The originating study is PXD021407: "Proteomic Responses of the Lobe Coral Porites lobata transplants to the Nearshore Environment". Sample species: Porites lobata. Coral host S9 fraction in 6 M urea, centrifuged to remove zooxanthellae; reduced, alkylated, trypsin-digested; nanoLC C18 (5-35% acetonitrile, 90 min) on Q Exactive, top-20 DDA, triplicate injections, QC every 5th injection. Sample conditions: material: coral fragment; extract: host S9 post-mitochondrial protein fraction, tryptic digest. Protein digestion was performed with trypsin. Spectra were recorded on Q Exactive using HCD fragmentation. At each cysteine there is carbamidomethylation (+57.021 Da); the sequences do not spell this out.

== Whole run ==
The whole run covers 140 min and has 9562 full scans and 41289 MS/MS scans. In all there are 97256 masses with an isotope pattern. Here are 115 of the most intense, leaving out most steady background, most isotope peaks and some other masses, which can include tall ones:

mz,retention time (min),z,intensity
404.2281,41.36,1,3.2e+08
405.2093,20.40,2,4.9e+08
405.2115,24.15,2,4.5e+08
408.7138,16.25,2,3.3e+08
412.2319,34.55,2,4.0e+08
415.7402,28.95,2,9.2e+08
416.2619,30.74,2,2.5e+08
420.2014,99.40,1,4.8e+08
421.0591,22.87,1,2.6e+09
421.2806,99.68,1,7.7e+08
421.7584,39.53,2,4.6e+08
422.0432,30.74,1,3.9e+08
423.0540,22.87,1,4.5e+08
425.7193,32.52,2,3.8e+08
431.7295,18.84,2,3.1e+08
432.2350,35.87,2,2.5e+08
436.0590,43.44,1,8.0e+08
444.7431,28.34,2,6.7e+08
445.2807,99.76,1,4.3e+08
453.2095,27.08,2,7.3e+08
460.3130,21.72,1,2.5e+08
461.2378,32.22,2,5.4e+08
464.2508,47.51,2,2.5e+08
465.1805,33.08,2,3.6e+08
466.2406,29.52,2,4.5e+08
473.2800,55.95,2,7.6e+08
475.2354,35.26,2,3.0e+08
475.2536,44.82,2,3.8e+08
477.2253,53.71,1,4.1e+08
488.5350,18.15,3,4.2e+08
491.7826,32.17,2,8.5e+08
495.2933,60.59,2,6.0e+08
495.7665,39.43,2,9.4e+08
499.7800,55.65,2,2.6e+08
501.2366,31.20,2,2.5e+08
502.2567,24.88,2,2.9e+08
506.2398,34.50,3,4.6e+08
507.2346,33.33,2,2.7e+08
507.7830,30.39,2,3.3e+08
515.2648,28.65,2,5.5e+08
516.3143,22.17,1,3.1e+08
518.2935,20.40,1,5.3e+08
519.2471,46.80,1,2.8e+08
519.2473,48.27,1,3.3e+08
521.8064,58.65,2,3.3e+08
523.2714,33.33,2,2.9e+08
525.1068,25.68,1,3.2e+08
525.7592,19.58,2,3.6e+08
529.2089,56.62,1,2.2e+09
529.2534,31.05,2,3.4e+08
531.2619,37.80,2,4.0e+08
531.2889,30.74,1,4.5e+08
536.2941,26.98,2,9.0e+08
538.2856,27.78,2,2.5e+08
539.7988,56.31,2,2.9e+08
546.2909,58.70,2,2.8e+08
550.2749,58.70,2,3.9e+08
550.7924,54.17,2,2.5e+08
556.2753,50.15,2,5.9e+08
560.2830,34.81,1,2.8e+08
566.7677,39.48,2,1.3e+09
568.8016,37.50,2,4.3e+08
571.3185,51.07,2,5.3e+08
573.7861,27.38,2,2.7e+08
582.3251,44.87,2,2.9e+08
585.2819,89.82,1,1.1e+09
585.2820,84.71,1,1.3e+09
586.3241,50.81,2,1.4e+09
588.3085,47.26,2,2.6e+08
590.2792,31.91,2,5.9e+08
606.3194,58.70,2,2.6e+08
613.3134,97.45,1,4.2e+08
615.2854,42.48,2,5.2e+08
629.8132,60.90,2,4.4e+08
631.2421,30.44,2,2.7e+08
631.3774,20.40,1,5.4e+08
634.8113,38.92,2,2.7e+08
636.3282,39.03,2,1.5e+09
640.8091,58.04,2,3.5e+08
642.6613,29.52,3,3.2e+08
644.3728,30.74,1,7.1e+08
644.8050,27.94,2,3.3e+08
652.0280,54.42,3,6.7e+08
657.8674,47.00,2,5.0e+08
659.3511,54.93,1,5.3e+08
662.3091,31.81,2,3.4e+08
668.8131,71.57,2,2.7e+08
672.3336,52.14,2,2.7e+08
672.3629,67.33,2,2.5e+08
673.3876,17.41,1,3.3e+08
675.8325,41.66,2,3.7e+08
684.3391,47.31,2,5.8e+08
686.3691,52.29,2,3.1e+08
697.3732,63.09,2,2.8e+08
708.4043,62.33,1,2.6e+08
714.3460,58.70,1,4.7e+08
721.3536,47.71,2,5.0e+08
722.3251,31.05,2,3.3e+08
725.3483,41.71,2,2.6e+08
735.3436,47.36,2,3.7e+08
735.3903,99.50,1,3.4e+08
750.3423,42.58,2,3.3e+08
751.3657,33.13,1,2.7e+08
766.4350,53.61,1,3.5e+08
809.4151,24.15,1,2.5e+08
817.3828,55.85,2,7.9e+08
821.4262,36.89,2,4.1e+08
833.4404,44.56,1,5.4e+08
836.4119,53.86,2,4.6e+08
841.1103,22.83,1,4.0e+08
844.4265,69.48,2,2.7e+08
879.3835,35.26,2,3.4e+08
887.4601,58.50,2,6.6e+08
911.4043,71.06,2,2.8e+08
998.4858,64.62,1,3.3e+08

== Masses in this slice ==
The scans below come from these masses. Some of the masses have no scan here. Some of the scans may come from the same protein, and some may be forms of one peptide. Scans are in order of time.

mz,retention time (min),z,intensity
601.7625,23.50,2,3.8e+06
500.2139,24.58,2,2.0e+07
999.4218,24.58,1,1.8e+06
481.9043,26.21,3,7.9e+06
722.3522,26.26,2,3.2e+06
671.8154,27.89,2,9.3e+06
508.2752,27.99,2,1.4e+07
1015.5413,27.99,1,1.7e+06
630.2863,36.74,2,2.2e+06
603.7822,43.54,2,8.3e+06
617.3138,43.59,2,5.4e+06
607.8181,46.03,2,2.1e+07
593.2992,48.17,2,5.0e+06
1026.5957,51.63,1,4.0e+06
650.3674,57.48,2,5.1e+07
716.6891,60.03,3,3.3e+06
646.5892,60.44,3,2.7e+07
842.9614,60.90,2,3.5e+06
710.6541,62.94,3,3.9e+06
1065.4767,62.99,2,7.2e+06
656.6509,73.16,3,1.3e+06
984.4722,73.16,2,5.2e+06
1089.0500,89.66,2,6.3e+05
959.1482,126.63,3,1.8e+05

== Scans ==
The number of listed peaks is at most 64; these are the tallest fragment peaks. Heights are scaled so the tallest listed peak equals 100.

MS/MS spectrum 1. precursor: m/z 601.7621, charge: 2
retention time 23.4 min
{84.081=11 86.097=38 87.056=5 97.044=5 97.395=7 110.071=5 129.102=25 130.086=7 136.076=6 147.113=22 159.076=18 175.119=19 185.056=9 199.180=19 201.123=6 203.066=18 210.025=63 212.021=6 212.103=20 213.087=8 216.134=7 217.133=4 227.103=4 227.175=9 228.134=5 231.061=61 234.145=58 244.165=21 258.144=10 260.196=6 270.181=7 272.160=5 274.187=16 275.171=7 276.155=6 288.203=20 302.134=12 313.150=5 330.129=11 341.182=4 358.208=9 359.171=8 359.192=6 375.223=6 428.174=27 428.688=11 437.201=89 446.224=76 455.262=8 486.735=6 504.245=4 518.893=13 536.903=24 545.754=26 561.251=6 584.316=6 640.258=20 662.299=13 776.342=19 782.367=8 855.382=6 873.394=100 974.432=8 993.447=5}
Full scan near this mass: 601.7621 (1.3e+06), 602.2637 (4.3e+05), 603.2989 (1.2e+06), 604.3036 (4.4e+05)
Explained peaks: {"873.39": "y8", "437.20": "y8++", "446.22": "y4", "231.06": "b2", "234.15": "y2", "428.17": "int PNTD", "129.10": "y1-H2O", "147.11": "y1", "212.10": "int PN", "640.26": "int PNTDPD", "776.34": "y7", "203.07": "a2", "662.30": "y6", "302.13": "a3", "330.13": "b3", "84.08": "immonium K-NH3", "428.69": "y8-NH3++", "213.09": "int DP", "216.13": "y2-H2O", "130.09": "y1-NH3", "486.74": "y9++", "561.25": "y5", "855.38": "y8-H2O", "313.15": "int PNT", "87.06": "immonium N"}
Sequences that fit:
#1 DDVPNTDPDSK (confidence 99%)

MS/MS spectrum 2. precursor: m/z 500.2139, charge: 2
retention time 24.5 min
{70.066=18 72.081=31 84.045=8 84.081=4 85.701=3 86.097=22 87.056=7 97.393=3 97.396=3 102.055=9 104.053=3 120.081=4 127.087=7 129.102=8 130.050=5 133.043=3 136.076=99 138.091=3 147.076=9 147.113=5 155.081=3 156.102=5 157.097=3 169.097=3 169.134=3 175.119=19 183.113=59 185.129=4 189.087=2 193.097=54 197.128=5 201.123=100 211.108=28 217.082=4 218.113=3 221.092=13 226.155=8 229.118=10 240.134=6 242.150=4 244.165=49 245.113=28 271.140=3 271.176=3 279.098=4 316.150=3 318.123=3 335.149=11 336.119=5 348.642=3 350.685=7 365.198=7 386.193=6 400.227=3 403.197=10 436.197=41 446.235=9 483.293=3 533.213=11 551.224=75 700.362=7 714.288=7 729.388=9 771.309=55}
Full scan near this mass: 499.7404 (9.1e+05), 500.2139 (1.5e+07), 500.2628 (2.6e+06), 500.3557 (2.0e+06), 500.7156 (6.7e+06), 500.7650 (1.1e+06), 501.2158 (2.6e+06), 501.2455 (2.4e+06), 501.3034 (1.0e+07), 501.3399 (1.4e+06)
Explained peaks: {"201.12": "a2", "136.08": "immonium Y", "551.22": "y4", "771.31": "y6", "193.10": "int GY-CO", "436.20": "y3", "72.08": "immonium V", "211.11": "b2-H2O", "175.12": "y1", "221.09": "int GY", "335.15": "y2", "533.21": "y4-H2O", "229.12": "b2", "102.06": "a1", "84.05": "immonium E-H2O", "129.10": "int VG-CO", "714.29": "y5", "336.12": "int GYD", "279.10": "int YD", "217.08": "int DT", "318.12": "y2-NH3", "157.10": "int VG", "348.64": "y5-H2O++", "133.04": "immonium C(cam)", "189.09": "int DT-CO"}
Sequences that fit:
#1 EVGYDTCR (confidence 99%)

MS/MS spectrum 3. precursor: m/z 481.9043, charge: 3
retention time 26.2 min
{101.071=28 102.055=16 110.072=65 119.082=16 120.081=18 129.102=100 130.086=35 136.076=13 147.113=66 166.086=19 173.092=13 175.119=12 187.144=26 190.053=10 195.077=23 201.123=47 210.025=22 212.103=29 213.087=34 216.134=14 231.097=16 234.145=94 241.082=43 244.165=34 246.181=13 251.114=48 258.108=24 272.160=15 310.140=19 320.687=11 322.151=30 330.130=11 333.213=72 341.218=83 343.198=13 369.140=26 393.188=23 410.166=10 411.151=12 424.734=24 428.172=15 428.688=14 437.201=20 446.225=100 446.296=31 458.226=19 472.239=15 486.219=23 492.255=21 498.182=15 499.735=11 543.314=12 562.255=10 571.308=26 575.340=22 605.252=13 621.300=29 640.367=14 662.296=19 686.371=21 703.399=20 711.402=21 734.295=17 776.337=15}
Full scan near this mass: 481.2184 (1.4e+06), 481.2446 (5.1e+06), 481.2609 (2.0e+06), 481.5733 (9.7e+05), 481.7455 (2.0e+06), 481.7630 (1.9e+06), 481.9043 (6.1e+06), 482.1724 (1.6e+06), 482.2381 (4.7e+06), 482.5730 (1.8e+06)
Relative to scan 1, the neutral mass is about 241.18 Da heavier. The peaks in common include scan 1's y1, y2, y4, y6, y7 and y8++. Moved by the same mass: that scan's b2 to 472.24 (b4 here), b3 to 571.31 (b5 here).
Explained peaks: {"129.10": "y1-H2O", "446.23": "y4", "234.15": "y2", "147.11": "y1", "130.09": "y1-NH3", "571.31": "b5", "437.20": "y8++", "458.23": "int KDDV", "166.09": "y3-H2O++", "662.30": "y6", "776.34": "y7", "472.24": "b4", "216.13": "y2-H2O", "428.69": "y8-NH3++", "543.31": "a5", "330.13": "int DDV"}
Sequences that fit:
#1 IKDDVPNTDPDSK (confidence 99%)

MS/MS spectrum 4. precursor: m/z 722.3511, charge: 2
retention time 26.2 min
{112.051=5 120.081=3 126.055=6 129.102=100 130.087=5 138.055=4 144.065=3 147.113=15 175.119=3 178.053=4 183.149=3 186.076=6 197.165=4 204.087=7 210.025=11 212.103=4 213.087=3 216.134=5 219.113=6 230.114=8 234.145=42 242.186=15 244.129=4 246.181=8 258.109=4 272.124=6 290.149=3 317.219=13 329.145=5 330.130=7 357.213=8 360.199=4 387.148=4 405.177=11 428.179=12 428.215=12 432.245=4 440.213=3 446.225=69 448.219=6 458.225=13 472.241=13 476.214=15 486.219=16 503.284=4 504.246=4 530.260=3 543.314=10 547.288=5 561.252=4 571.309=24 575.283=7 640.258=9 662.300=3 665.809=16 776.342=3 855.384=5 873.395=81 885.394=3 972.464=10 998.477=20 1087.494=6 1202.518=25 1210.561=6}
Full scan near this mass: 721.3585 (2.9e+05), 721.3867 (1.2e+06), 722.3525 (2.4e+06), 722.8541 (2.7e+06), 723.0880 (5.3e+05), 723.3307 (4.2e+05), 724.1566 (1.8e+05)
The same neutral mass as scan 3, at another charge and at about the same time. Shared peaks include that scan's b4, b5, y1, y2, y4, y6 and y7.
Explained peaks: {"129.10": "y1-H2O", "873.40": "y8", "446.23": "y4", "234.15": "y2", "1202.52": "y11", "571.31": "b5", "998.48": "b9", "665.81": "y12++", "242.19": "b2", "147.11": "y1", "458.23": "int KDDV", "472.24": "b4", "428.18": "int PNTD", "428.22": "y4-H2O", "972.46": "y9", "543.31": "a5", "640.26": "int PNTDPD", "357.21": "b3", "330.13": "int DDV", "1087.49": "y10", "1210.56": "b11", "130.09": "y1-NH3", "855.38": "y8-H2O", "216.13": "y2-H2O", "561.25": "y5", "244.13": "int KD", "212.10": "int PN", "213.09": "int DP", "776.34": "y7", "662.30": "y6"}
Sequences that fit:
#1 IKDDVPNTDPDSK (confidence 99%)

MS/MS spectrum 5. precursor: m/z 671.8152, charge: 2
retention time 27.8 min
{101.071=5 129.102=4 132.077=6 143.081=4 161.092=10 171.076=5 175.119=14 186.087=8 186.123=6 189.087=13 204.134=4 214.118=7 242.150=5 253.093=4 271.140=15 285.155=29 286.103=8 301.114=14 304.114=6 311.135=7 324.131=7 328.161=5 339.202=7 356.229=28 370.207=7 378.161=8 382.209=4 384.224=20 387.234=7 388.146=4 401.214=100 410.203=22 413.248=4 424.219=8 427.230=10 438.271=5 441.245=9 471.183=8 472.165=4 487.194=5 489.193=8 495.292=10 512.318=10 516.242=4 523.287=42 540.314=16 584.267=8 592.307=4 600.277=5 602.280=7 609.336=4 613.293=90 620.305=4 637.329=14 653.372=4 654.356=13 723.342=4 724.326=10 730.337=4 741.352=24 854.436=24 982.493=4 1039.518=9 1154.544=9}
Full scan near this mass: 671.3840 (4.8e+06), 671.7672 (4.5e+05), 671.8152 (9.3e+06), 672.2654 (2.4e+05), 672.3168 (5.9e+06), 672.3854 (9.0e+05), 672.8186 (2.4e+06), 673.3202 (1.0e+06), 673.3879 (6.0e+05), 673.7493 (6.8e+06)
Explained peaks: {"401.21": "y3", "613.29": "y5", "854.44": "y7", "741.35": "y6", "175.12": "y1", "301.11": "int DGQ", "189.09": "b2", "427.23": "int GQLQ", "161.09": "a2", "724.33": "y6-NH3", "1039.52": "y9", "1154.54": "y10", "186.09": "int GQ", "489.19": "b5", "584.27": "b6-H2O", "471.18": "b5-H2O", "286.10": "b3-H2O", "339.20": "int LQP", "370.21": "int QLQ", "602.28": "b6", "304.11": "b3", "242.15": "int QL", "101.07": "immonium Q", "171.08": "b2-H2O", "472.17": "b5-NH3", "982.49": "y8", "730.34": "b7", "516.24": "y4", "723.34": "y6-H2O", "388.15": "int SDGQ"}
Sequences that fit:
#1 TSDGQLQPDPER (confidence 99%)

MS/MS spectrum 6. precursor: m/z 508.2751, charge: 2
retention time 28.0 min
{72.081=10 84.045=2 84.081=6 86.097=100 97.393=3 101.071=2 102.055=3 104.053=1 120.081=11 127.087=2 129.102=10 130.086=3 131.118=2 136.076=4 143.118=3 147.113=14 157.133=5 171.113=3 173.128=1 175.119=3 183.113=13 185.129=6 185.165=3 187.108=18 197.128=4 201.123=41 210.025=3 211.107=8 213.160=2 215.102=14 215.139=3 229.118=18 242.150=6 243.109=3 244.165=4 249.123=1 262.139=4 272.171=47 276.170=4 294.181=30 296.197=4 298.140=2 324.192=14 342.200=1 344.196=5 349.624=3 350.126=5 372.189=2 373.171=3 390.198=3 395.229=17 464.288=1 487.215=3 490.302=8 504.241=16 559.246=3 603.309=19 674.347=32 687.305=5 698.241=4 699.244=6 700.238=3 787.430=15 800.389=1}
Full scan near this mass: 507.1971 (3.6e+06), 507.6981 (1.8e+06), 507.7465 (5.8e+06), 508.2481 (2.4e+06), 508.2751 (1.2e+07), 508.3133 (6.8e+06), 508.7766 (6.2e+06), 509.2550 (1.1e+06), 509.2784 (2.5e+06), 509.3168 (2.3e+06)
Explained peaks: {"86.10": "immonium L/I", "201.12": "a2", "674.35": "y6", "603.31": "y5", "229.12": "b2", "395.23": "b4-H2O", "504.24": "y4", "787.43": "y7", "324.19": "b3-H2O", "147.11": "y1", "72.08": "immonium V", "129.10": "y1-H2O", "211.11": "b2-H2O", "185.13": "int IA", "84.08": "immonium K-NH3", "157.13": "int IA-CO", "262.14": "y2", "102.06": "a1", "390.20": "y3", "243.11": "int NQ", "130.09": "y1-NH3", "143.12": "int AV-CO", "487.22": "y4-NH3", "171.11": "int AV", "185.17": "int VI-CO", "373.17": "y3-NH3", "101.07": "immonium Q", "213.16": "int VI", "84.05": "immonium E-H2O", "372.19": "y3-H2O", "342.20": "b3"}
Sequences that fit:
#1 EVIAVNQDK (confidence 99%)

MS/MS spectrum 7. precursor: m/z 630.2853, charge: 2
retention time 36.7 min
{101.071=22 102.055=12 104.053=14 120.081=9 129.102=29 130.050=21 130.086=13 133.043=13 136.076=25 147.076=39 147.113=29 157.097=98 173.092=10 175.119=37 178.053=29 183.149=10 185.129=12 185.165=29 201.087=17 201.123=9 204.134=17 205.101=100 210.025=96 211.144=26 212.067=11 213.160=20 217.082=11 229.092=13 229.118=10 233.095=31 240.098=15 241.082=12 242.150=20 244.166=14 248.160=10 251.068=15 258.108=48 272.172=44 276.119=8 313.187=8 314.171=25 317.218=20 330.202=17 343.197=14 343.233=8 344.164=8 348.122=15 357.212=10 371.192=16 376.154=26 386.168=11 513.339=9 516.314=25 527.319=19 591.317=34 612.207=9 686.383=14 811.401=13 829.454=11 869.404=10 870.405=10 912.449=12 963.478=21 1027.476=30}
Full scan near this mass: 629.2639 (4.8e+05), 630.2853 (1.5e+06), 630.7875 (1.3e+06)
Explained peaks: {"205.10": "a2", "591.32": "y5", "233.10": "b2", "1027.48": "y9", "129.10": "y1-H2O", "147.11": "y1", "136.08": "immonium Y", "963.48": "y9-CH4SO", "527.32": "y5-CH4SO", "330.20": "y3-NH3", "348.12": "b3", "104.05": "immonium M", "130.09": "y1-NH3", "811.40": "y7", "912.45": "y8", "248.16": "y2", "344.16": "int PM[Oxidation]V"}
Sequences that fit:
#1 TMDTGYPM[Oxidation]VTK (confidence 99%)

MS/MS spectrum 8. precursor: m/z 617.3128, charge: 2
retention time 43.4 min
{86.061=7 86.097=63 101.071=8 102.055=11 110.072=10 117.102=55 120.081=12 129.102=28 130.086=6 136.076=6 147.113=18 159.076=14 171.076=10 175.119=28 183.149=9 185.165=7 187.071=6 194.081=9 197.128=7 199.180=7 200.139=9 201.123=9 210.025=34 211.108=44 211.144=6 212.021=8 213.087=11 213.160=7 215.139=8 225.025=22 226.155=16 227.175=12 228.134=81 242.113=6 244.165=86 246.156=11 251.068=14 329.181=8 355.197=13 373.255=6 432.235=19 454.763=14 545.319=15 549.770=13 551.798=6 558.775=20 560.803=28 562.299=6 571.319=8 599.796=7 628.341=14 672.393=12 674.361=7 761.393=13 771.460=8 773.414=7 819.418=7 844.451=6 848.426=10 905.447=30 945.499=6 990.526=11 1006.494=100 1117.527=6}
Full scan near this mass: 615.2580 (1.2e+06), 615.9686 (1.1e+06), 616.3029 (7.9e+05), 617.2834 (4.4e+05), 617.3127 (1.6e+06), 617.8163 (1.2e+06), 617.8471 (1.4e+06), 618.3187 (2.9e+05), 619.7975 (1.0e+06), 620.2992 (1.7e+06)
Explained peaks: {"1006.49": "y9", "228.13": "b2", "86.10": "immonium L/I", "211.11": "b2-NH3", "905.45": "y8", "175.12": "y1", "558.78": "y10-H2O++", "432.24": "y3", "545.32": "y4", "159.08": "int TG", "761.39": "y6", "246.16": "y2", "102.06": "immonium E", "848.43": "y7", "200.14": "a2", "329.18": "b3", "101.07": "immonium Q", "674.36": "y5", "1117.53": "y10-NH3"}
Sequences that fit:
#1 VQTGSSEIWAR (confidence 99%)

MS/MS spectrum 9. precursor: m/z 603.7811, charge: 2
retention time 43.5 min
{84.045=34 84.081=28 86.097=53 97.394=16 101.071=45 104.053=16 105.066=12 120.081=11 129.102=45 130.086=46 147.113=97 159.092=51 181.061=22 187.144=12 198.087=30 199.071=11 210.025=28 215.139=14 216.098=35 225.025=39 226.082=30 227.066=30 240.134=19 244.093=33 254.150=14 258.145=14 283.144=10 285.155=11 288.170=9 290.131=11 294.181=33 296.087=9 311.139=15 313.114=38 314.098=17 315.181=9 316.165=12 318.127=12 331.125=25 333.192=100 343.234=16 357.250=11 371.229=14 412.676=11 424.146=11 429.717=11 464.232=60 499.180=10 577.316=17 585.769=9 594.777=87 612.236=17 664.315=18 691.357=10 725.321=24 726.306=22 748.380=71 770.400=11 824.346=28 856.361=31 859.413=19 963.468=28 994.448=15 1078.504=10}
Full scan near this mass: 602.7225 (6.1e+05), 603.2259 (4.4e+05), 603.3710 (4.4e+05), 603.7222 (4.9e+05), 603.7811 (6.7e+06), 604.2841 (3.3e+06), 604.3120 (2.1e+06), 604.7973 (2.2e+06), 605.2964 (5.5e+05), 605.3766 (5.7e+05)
Explained peaks: {"333.19": "y2", "147.11": "y1", "594.78": "p-H2O++", "748.38": "y6", "464.23": "y3", "86.10": "immonium L/I", "159.09": "immonium W", "130.09": "y1-NH3", "101.07": "a1", "129.10": "y1-H2O", "313.11": "b3-H2O", "216.10": "a2", "84.05": "immonium Q-NH3", "244.09": "b2", "856.36": "b8-H2O", "227.07": "b2-NH3", "226.08": "b2-H2O", "963.47": "y8", "84.08": "immonium K-NH3", "331.13": "b3", "725.32": "b7-H2O", "726.31": "b7-NH3", "859.41": "y7-NH3", "612.24": "b6-H2O", "577.32": "y4", "314.10": "b3-NH3", "104.05": "immonium M", "316.17": "y2-NH3", "318.13": "int MW", "285.16": "int GNI", "290.13": "int MW-CO", "1078.50": "y9", "499.18": "b5-NH3", "691.36": "y5", "315.18": "y2-H2O"}
Sequences that fit:
#1 QDSQGNIMWK (confidence 99%)

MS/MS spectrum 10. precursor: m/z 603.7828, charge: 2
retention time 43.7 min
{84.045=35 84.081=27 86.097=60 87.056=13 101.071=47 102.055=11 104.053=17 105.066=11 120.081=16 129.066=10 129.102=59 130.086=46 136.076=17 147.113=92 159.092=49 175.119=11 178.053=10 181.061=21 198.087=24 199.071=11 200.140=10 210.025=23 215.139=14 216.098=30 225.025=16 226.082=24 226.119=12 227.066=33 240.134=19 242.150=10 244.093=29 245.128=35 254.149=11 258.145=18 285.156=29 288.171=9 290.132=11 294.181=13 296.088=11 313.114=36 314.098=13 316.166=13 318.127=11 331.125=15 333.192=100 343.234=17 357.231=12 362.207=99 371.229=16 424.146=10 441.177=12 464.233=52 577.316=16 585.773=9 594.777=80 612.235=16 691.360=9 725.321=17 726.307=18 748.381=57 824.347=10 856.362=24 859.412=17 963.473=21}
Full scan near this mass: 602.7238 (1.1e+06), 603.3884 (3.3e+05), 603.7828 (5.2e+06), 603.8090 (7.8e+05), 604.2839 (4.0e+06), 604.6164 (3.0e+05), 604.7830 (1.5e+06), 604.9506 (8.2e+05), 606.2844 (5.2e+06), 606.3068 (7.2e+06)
Same precursor as scan 9 and at about the same time. Shared peaks include that scan's b3, y1, y2, y3, y4, y5, y6 and y8.
Explained peaks: {"333.19": "y2", "147.11": "y1", "594.78": "p-H2O++", "86.10": "immonium L/I", "129.10": "y1-H2O", "748.38": "y6", "464.23": "y3", "159.09": "immonium W", "101.07": "a1", "130.09": "y1-NH3", "313.11": "b3-H2O", "84.05": "immonium Q-NH3", "227.07": "b2-NH3", "216.10": "a2", "285.16": "int GNI", "244.09": "b2", "84.08": "immonium K-NH3", "226.08": "b2-H2O", "856.36": "b8-H2O", "963.47": "y8", "726.31": "b7-NH3", "104.05": "immonium M", "859.41": "y7-NH3", "725.32": "b7-H2O", "612.24": "b6-H2O", "577.32": "y4", "331.13": "b3", "314.10": "b3-NH3", "87.06": "immonium N", "316.17": "y2-NH3", "441.18": "b4-H2O", "290.13": "int MW-CO", "318.13": "int MW", "691.36": "y5"}
Sequences that fit:
#1 QDSQGNIMWK (confidence 99%)

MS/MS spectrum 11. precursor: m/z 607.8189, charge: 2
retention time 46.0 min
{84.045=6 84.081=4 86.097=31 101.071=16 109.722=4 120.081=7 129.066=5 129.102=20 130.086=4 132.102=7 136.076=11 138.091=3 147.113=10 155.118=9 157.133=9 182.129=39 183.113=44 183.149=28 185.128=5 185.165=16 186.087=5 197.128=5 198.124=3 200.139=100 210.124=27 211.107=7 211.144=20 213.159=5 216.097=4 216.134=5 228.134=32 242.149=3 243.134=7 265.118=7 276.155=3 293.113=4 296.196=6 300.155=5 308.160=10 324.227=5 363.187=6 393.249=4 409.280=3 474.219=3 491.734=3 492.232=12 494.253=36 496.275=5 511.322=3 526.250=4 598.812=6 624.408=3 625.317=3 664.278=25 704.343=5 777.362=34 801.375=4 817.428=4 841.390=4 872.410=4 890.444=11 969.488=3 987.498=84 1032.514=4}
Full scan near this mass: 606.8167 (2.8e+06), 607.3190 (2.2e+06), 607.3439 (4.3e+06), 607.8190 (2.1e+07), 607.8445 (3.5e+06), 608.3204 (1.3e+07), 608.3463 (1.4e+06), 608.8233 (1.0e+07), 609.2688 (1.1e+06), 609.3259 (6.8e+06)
Explained peaks: {"200.14": "a2", "987.50": "y9", "494.25": "y9++", "777.36": "y7", "228.13": "b2", "86.10": "immonium L/I", "183.15": "int PL-CO", "210.12": "b2-H2O", "664.28": "y6", "211.14": "int PL", "129.10": "y1-H2O", "101.07": "a1", "492.23": "y4", "890.44": "y8", "308.16": "b3-NH3", "147.11": "y1", "211.11": "b2-NH3", "84.05": "immonium E-H2O", "598.81": "p-H2O++", "363.19": "y3", "197.13": "int VP", "496.28": "int PLLGD", "324.23": "int PLL", "84.08": "immonium K-NH3", "130.09": "y1-NH3", "969.49": "y9-H2O", "276.16": "y2", "625.32": "int PLLGDE", "474.22": "y4-H2O"}
Sequences that fit:
#1 QVPLLGDESEK (confidence 99%)

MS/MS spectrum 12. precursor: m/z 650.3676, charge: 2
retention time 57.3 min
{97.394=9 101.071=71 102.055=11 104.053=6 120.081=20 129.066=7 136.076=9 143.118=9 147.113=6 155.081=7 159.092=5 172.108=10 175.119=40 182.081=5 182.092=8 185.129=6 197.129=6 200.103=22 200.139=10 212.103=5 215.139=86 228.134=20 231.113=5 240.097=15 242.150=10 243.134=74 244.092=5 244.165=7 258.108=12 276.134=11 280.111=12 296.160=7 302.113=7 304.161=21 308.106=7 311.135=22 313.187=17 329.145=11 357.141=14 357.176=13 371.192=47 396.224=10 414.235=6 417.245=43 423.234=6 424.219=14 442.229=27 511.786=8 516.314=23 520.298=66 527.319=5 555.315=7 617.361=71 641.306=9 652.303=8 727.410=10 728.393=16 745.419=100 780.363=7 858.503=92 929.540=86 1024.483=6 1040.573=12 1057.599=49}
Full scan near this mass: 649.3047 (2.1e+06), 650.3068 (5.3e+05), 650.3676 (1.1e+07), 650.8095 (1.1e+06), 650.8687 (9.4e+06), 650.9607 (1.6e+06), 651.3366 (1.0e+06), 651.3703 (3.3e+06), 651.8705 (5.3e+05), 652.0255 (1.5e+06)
Explained peaks: none made
Sequences that fit: no reliable match

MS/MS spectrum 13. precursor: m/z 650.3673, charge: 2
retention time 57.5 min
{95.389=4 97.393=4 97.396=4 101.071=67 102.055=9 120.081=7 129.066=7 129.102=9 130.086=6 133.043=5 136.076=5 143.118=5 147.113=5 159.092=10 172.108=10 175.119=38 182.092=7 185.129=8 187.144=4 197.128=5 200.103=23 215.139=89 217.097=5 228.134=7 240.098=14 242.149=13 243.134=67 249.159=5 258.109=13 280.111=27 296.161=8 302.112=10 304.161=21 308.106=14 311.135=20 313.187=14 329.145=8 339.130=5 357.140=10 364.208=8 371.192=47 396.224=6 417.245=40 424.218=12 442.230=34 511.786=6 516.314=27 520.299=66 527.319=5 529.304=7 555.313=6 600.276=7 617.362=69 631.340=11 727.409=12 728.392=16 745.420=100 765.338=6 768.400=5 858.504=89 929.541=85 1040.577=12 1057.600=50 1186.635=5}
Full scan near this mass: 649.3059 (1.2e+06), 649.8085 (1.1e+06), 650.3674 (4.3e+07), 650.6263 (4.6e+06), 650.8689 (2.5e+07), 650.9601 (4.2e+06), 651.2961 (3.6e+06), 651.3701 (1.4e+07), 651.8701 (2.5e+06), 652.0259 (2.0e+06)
Explained peaks: none made
Sequences that fit: not identified

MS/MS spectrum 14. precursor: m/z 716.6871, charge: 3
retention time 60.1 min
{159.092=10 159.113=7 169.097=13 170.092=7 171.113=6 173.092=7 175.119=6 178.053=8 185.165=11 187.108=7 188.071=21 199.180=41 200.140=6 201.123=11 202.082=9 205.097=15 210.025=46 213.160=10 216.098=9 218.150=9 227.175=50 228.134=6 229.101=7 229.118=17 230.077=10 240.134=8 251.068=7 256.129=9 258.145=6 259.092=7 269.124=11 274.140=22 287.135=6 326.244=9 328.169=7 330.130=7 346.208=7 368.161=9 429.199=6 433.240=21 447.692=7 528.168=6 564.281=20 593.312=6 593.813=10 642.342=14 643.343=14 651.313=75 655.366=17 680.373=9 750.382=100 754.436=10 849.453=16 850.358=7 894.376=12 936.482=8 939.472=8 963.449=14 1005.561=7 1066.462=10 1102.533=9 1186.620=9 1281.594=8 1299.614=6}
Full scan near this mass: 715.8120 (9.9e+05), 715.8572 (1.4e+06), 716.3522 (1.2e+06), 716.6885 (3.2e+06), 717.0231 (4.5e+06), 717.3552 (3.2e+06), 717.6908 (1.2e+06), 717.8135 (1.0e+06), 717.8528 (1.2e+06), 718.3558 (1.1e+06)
Explained peaks: none made
Sequences that fit: unassigned

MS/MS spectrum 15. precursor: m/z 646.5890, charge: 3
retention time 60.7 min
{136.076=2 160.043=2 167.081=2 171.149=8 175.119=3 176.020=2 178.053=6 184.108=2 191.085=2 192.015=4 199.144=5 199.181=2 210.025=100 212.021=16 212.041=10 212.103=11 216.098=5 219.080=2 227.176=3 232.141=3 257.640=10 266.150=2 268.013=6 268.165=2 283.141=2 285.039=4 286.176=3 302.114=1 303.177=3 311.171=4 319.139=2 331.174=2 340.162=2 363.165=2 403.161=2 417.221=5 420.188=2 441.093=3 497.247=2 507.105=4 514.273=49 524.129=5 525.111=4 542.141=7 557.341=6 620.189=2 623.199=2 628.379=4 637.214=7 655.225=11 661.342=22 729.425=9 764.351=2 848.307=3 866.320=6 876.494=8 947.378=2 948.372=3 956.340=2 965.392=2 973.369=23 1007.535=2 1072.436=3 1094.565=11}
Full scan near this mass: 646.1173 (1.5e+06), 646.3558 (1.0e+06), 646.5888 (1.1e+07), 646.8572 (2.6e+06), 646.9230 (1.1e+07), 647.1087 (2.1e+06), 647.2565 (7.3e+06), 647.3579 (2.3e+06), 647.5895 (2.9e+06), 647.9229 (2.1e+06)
Explained peaks: none made
Sequences that fit: no confident match

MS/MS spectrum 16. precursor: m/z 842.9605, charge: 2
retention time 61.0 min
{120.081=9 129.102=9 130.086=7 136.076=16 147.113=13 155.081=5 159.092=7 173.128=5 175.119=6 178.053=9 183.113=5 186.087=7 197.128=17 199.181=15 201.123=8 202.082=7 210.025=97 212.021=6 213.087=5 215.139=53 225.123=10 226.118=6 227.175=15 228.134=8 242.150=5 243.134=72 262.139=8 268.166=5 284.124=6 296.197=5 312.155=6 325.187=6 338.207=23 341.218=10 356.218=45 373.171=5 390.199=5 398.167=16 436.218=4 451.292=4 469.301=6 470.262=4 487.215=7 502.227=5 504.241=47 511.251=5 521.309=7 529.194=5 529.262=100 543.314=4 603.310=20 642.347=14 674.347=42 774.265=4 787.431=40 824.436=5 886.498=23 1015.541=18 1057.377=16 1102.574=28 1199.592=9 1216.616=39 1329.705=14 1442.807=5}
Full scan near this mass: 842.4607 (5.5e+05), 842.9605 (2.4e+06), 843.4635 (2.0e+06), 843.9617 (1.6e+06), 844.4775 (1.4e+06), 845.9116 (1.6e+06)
Relative to scan 6, this peptide measures about 669.37 Da heavier. Recurring here: that scan's y1, y2, y3, y4, y5, y6 and y7.
Explained peaks: {"243.13": "b2", "215.14": "a2", "504.24": "y4", "356.22": "b3", "674.35": "y6", "787.43": "y7", "1216.62": "y11", "1102.57": "y10", "338.21": "b3-H2O", "886.50": "y8", "603.31": "y5", "1015.54": "y9", "227.18": "int IL", "199.18": "int IL-CO", "1329.71": "y12", "147.11": "y1", "225.12": "b2-H2O", "341.22": "int LLN", "1199.59": "y11-NH3", "129.10": "y1-H2O", "228.13": "int LN", "262.14": "y2", "487.22": "y4-NH3", "202.08": "int NS", "130.09": "y1-NH3", "469.30": "b4", "390.20": "y3", "373.17": "y3-NH3", "451.29": "b4-H2O"}
Sequences that fit:
#1 EILLNSEVIAVNQDK (confidence 99%)

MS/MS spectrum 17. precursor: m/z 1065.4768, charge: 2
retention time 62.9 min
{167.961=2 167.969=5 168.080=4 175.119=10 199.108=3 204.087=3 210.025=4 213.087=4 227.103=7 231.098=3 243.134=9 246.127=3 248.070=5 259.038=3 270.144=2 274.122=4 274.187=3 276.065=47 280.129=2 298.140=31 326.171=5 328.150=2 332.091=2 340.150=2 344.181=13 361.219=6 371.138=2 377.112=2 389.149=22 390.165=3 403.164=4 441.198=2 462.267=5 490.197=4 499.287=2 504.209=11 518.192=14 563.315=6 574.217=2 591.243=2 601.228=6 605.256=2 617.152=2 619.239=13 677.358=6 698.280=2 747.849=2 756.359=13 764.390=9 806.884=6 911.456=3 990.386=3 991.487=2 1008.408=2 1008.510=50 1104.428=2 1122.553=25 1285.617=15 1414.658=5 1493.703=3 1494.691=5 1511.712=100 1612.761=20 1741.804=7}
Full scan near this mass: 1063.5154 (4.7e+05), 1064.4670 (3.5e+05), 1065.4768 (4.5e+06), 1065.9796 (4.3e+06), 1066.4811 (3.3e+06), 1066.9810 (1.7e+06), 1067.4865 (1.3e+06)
Explained peaks: {"1511.71": "y13", "1008.51": "y9", "276.07": "b2", "1122.55": "y10", "389.15": "b3", "1612.76": "y14", "1285.62": "y11", "518.19": "b4", "619.24": "b5", "344.18": "int LET", "756.36": "y13++", "504.21": "int CLET", "175.12": "y1", "764.39": "y7", "243.13": "int LE", "1741.80": "y15", "227.10": "int PE", "601.23": "b5-H2O", "361.22": "y3", "677.36": "y6", "806.88": "y14++", "563.32": "y5", "326.17": "int LET-H2O", "462.27": "y4", "1414.66": "y12", "1494.69": "y13-NH3", "248.07": "a2", "490.20": "a4", "403.16": "int CLE", "274.12": "int CL", "213.09": "int ET-H2O", "246.13": "int CL-CO", "199.11": "int TP", "390.17": "int PEY", "911.46": "y8", "1493.70": "y13-H2O", "274.19": "y2", "231.10": "int ET", "990.39": "b8-H2O", "328.15": "int ETP", "991.49": "y9-NH3", "747.85": "y13-NH3++", "1104.43": "b9-H2O", "371.14": "b3-H2O", "591.24": "a5", "698.28": "b6-H2O"}
Sequences that fit:
#1 DCLETPEYNPFSNTTSVR (confidence 99%)

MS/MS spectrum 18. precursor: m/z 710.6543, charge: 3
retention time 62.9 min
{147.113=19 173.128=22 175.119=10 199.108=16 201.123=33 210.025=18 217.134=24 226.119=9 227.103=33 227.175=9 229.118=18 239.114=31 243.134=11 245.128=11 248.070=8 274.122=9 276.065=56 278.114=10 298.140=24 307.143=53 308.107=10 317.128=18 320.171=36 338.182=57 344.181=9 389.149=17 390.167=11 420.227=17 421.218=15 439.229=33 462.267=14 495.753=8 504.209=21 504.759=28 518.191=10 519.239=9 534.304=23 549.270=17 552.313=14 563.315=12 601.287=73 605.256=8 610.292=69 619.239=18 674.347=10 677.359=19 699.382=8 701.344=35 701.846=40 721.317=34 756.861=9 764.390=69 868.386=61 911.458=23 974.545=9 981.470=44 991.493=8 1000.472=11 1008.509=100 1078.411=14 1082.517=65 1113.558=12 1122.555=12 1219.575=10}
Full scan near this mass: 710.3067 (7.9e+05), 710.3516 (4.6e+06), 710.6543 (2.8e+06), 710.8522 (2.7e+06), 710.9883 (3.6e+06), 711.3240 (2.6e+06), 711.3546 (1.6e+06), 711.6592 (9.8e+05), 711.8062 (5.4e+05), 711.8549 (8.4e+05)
The same neutral mass as scan 17, in a different charge state and at about the same time. Shared peaks include that scan's y1, y4, y5, y6, y7, y8, y9 and y10.
Explained peaks: {"1008.51": "y9", "764.39": "y7", "276.07": "b2", "504.76": "y9++", "911.46": "y8", "504.21": "int CLET", "677.36": "y6", "619.24": "b5", "389.15": "b3", "462.27": "y4", "1122.56": "y10", "563.32": "y5", "390.17": "int PEY", "175.12": "y1", "518.19": "b4", "344.18": "int LET", "991.49": "y9-NH3", "248.07": "a2", "495.75": "y9-H2O++"}
Sequences that fit:
#1 DCLETPEYNPFSNTTSVR (confidence 99%)
Probable second peptide in the scan: SLHTLFGDELCK, charge 2, m/z 710.35; its peaks: y1 147.11, b2 201.12, y2 307.14, b3 338.18, y3 420.23, b4 439.23, y4 549.27, b5 552.31, b6 699.38, y6 721.32, y7 868.39, y8 981.47, b9 1000.47, y9 1082.52, b10 1113.56, y10 1219.58

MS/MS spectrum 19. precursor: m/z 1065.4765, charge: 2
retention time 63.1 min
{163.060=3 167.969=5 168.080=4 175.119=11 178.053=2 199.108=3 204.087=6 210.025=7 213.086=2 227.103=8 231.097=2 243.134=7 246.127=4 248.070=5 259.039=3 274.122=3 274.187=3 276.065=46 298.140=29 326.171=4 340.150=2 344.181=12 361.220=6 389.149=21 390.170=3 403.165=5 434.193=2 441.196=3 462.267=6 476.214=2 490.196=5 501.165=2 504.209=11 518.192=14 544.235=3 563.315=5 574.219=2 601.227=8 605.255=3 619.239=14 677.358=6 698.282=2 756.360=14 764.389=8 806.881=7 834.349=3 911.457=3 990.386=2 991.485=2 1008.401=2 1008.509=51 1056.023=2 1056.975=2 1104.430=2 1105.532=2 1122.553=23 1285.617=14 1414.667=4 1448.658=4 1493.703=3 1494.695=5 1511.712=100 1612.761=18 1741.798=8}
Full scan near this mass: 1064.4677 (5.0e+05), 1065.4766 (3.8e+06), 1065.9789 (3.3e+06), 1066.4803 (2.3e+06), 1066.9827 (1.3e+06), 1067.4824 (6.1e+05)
Same precursor as scan 17 and at about the same time. Shared peaks include that scan's y10, y11, y12, y13, y13++, y14, y14++ and y15.
Explained peaks: {"1511.71": "y13", "1008.51": "y9", "276.07": "b2", "1122.55": "y10", "389.15": "b3", "1612.76": "y14", "1285.62": "y11", "518.19": "b4", "619.24": "b5", "756.36": "y13++", "344.18": "int LET", "175.12": "y1", "504.21": "int CLET", "764.39": "y7", "601.23": "b5-H2O", "227.10": "int PE", "1741.80": "y15", "243.13": "int LE", "806.88": "y14++", "462.27": "y4", "361.22": "y3", "677.36": "y6", "248.07": "a2", "1494.70": "y13-NH3", "403.17": "int CLE", "490.20": "a4", "563.32": "y5", "326.17": "int LET-H2O", "1414.67": "y12", "246.13": "int CL-CO", "274.12": "int CL", "199.11": "int TP", "1493.70": "y13-H2O", "911.46": "y8", "274.19": "y2", "213.09": "int ET-H2O", "1105.53": "y10-NH3", "698.28": "b6-H2O", "231.10": "int ET", "1104.43": "b9-H2O", "991.49": "y9-NH3", "1008.40": "b8", "990.39": "b8-H2O"}
Sequences that fit:
#1 DCLETPEYNPFSNTTSVR (confidence 99%)

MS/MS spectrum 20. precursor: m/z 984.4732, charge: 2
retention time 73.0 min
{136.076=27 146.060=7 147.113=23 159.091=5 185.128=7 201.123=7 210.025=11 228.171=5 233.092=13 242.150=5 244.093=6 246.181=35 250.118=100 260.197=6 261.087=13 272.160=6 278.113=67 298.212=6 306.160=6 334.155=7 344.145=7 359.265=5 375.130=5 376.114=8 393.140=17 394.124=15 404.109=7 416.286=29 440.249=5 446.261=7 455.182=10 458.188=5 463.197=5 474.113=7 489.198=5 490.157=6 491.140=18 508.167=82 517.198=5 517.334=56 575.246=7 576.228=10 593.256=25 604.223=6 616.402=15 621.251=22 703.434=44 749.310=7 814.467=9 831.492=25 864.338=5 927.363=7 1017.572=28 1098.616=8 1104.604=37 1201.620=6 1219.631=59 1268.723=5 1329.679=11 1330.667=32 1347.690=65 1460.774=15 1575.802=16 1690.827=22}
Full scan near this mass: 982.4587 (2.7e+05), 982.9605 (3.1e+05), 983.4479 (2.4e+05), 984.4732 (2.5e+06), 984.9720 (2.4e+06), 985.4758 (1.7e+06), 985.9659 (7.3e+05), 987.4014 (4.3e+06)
Explained peaks: {"250.12": "a2", "508.17": "b4", "278.11": "b2", "1347.69": "y12", "1219.63": "y11", "517.33": "y5", "703.43": "y7", "1104.60": "y10", "246.18": "y2", "1330.67": "y12-NH3", "416.29": "y4", "1017.57": "y9", "136.08": "immonium Y", "831.49": "y8", "593.26": "a5", "147.11": "y1", "621.25": "b5", "1690.83": "y15", "491.14": "b4-NH3", "393.14": "b3", "1575.80": "y14", "1460.77": "y13", "394.12": "int YDD", "616.40": "y6", "261.09": "b2-NH3", "1329.68": "y12-H2O", "814.47": "y8-NH3", "376.11": "b3-NH3", "344.15": "int DDI", "201.12": "int VT", "749.31": "b6", "490.16": "b4-H2O", "1201.62": "y11-H2O", "604.22": "b5-NH3", "244.09": "int QD", "272.16": "int TGI", "375.13": "b3-H2O", "864.34": "b7", "242.15": "int IQ", "159.09": "immonium W", "228.17": "y2-H2O", "359.27": "y3"}
Sequences that fit:
#1 NYDDIQDSWQSVTGIVK (confidence 99%)

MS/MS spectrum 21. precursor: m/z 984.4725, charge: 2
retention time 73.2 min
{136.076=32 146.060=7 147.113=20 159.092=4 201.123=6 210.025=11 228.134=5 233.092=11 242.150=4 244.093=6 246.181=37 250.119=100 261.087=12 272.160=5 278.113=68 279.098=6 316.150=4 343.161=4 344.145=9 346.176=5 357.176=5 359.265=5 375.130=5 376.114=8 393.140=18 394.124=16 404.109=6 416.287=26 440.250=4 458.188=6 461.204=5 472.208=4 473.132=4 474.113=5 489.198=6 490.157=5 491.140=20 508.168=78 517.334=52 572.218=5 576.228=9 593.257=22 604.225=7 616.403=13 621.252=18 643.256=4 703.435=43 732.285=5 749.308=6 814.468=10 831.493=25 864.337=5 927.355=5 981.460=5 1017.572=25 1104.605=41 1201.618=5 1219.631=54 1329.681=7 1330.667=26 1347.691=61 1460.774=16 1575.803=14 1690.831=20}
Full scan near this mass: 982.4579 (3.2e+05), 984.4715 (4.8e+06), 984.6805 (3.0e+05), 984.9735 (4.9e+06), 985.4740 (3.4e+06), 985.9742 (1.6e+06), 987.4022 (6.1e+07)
Same precursor as scan 20 and at about the same time. The peaks in common include that scan's y8, y9, y10, y11, y12, y13, y14 and y15.
Explained peaks: {"250.12": "a2", "508.17": "b4", "278.11": "b2", "1347.69": "y12", "1219.63": "y11", "517.33": "y5", "703.44": "y7", "1104.61": "y10", "246.18": "y2", "136.08": "immonium Y", "416.29": "y4", "1330.67": "y12-NH3", "1017.57": "y9", "831.49": "y8", "593.26": "a5", "491.14": "b4-NH3", "147.11": "y1", "1690.83": "y15", "621.25": "b5", "393.14": "b3", "394.12": "int YDD", "1460.77": "y13", "1575.80": "y14", "616.40": "y6", "261.09": "b2-NH3", "814.47": "y8-NH3", "344.15": "int DDI", "376.11": "b3-NH3", "1329.68": "y12-H2O", "604.23": "b5-NH3", "279.10": "int YD", "749.31": "b6", "244.09": "int QD", "201.12": "int VT", "732.29": "b6-NH3", "375.13": "b3-H2O", "1201.62": "y11-H2O", "272.16": "int TGI", "864.34": "b7", "490.16": "b4-H2O", "359.27": "y3", "357.18": "int DIQ", "242.15": "int IQ", "159.09": "immonium W"}
Sequences that fit:
#1 NYDDIQDSWQSVTGIVK (confidence 99%)

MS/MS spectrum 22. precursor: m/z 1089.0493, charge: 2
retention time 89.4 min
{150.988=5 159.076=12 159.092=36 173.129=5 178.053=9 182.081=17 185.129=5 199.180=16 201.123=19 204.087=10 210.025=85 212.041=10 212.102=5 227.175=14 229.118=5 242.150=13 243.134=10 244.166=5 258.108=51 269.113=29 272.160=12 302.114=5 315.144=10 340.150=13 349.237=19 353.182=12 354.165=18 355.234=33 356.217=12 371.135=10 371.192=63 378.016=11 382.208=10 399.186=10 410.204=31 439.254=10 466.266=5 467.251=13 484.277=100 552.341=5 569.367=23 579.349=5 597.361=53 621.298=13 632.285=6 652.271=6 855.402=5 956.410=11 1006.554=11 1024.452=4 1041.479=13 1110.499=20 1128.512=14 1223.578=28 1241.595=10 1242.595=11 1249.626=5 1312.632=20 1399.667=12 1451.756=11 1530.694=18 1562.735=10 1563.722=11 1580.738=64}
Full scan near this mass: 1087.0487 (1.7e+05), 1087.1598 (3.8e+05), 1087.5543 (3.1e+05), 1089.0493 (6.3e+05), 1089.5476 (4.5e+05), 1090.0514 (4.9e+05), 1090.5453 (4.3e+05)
Explained peaks: {"484.28": "b4", "1580.74": "y14", "371.19": "int IQE", "597.36": "b5", "159.09": "immonium W", "355.23": "b3", "410.20": "int PPTN", "269.11": "y2", "569.37": "a5", "182.08": "y1", "199.18": "a2", "227.18": "b2", "340.15": "y3", "467.25": "b4-NH3", "621.30": "int PPTNPN", "272.16": "int SIA", "353.18": "int IQE-H2O", "1451.76": "b13", "1006.55": "b9", "1563.72": "y14-NH3", "1562.74": "y14-H2O", "632.29": "int PNSFW", "466.27": "b4-H2O", "855.40": "y7-H2O", "579.35": "b5-H2O"}
Sequences that fit:
#1 LIQELPPTNPNSFWSIASY (confidence 99%)

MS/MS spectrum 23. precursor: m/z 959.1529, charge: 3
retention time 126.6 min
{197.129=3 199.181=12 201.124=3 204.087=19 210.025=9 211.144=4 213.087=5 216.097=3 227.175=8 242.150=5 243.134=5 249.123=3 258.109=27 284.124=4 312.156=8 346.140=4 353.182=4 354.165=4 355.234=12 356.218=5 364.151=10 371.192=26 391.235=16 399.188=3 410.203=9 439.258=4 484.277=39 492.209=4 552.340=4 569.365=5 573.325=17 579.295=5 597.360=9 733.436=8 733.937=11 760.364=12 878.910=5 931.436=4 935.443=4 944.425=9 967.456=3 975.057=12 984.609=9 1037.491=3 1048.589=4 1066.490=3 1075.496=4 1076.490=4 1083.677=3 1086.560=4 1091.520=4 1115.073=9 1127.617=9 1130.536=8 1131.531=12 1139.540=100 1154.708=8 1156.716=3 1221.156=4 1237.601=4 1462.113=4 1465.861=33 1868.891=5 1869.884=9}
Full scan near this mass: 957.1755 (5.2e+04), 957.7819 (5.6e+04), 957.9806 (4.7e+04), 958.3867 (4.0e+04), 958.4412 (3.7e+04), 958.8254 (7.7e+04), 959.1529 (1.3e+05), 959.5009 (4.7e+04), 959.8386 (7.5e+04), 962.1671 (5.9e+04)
Explained peaks: {"1139.54": "y20++", "484.28": "b4", "371.19": "int IQE", "391.24": "y3", "355.23": "b3", "199.18": "a2", "410.20": "int PPTN", "1869.88": "y16 iso1", "597.36": "b5", "227.18": "b2", "1130.54": "y20-H2O++", "1868.89": "y16", "579.30": "y5", "569.37": "a5", "353.18": "int IQE-H2O", "1237.60": "y11", "1037.49": "y9"}
Sequences that fit:
#1 LIQELPPTNPNSFWSIASYHGMPFK selected as M+1 (confidence 90%)

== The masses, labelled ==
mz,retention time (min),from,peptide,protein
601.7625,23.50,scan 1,DDVPNTDPDSK,Tyrosinase copper-binding domain-containing protein (A0ABN8NRX3)
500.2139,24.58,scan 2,EVGYDTCR,Tyrosinase copper-binding domain-containing protein (A0ABN8NRX3)
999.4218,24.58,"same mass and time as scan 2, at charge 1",EVGYDTCR,Tyrosinase copper-binding domain-containing protein (A0ABN8NRX3)
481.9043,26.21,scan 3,IKDDVPNTDPDSK,Tyrosinase copper-binding domain-containing protein (A0ABN8NRX3)
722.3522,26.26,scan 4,IKDDVPNTDPDSK,Tyrosinase copper-binding domain-containing protein (A0ABN8NRX3)
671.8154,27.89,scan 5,TSDGQLQPDPER,Alpha-galactosidase (A0ABN8NK64)
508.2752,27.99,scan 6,EVIAVNQDK,Alpha-galactosidase (A0ABN8NK64)
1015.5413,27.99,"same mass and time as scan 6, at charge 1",EVIAVNQDK,Alpha-galactosidase (A0ABN8NK64)
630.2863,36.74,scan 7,TMDTGYPM[Oxidation]VTK,Alpha-galactosidase (A0ABN8NK64)
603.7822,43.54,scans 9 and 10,QDSQGNIMWK,Tyrosinase copper-binding domain-containing protein (A0ABN8NRX3)
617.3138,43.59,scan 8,VQTGSSEIWAR,Alpha-galactosidase (A0ABN8NK64)
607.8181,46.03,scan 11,QVPLLGDESEK,Tyrosinase copper-binding domain-containing protein (A0ABN8NRX3)
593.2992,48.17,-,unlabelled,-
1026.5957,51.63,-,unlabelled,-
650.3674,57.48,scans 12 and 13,unlabelled,-
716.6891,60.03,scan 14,unlabelled,-
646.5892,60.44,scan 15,unlabelled,-
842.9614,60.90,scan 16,EILLNSEVIAVNQDK,Alpha-galactosidase (A0ABN8NK64)
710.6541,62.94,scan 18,DCLETPEYNPFSNTTSVR,Tyrosinase copper-binding domain-containing protein (A0ABN8NRX3)
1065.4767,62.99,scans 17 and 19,DCLETPEYNPFSNTTSVR,Tyrosinase copper-binding domain-containing protein (A0ABN8NRX3)
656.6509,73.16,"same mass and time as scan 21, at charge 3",NYDDIQDSWQSVTGIVK,Alpha-galactosidase (A0ABN8NK64)
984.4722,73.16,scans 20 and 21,NYDDIQDSWQSVTGIVK,Alpha-galactosidase (A0ABN8NK64)
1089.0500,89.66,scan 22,LIQELPPTNPNSFWSIASY,Tyrosinase copper-binding domain-containing protein (A0ABN8NRX3)
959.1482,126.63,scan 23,LIQELPPTNPNSFWSIASYHGMPFK selected as M+1,Tyrosinase copper-binding domain-containing protein (A0ABN8NRX3)

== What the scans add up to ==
- Scans 1, 2, 3, 4, 9, 10, 11, 17, 18, 19, 22 and 23: 8 peptides of Tyrosinase copper-binding domain-containing protein (PLOB_00027709, A0ABN8NRX3). These scans cover residues 35-59, 62-72, 160-172, 177-184, 244-261 and 296-305 of its 621 residues.
- Scans 5, 6, 7, 8, 16, 20 and 21: 6 peptides of Alpha-galactosidase (PLOB_00018849, A0ABN8NK64). These scans cover residues 97-108, 174-184, 224-240, 305-319 and 327-337 of its 409 residues.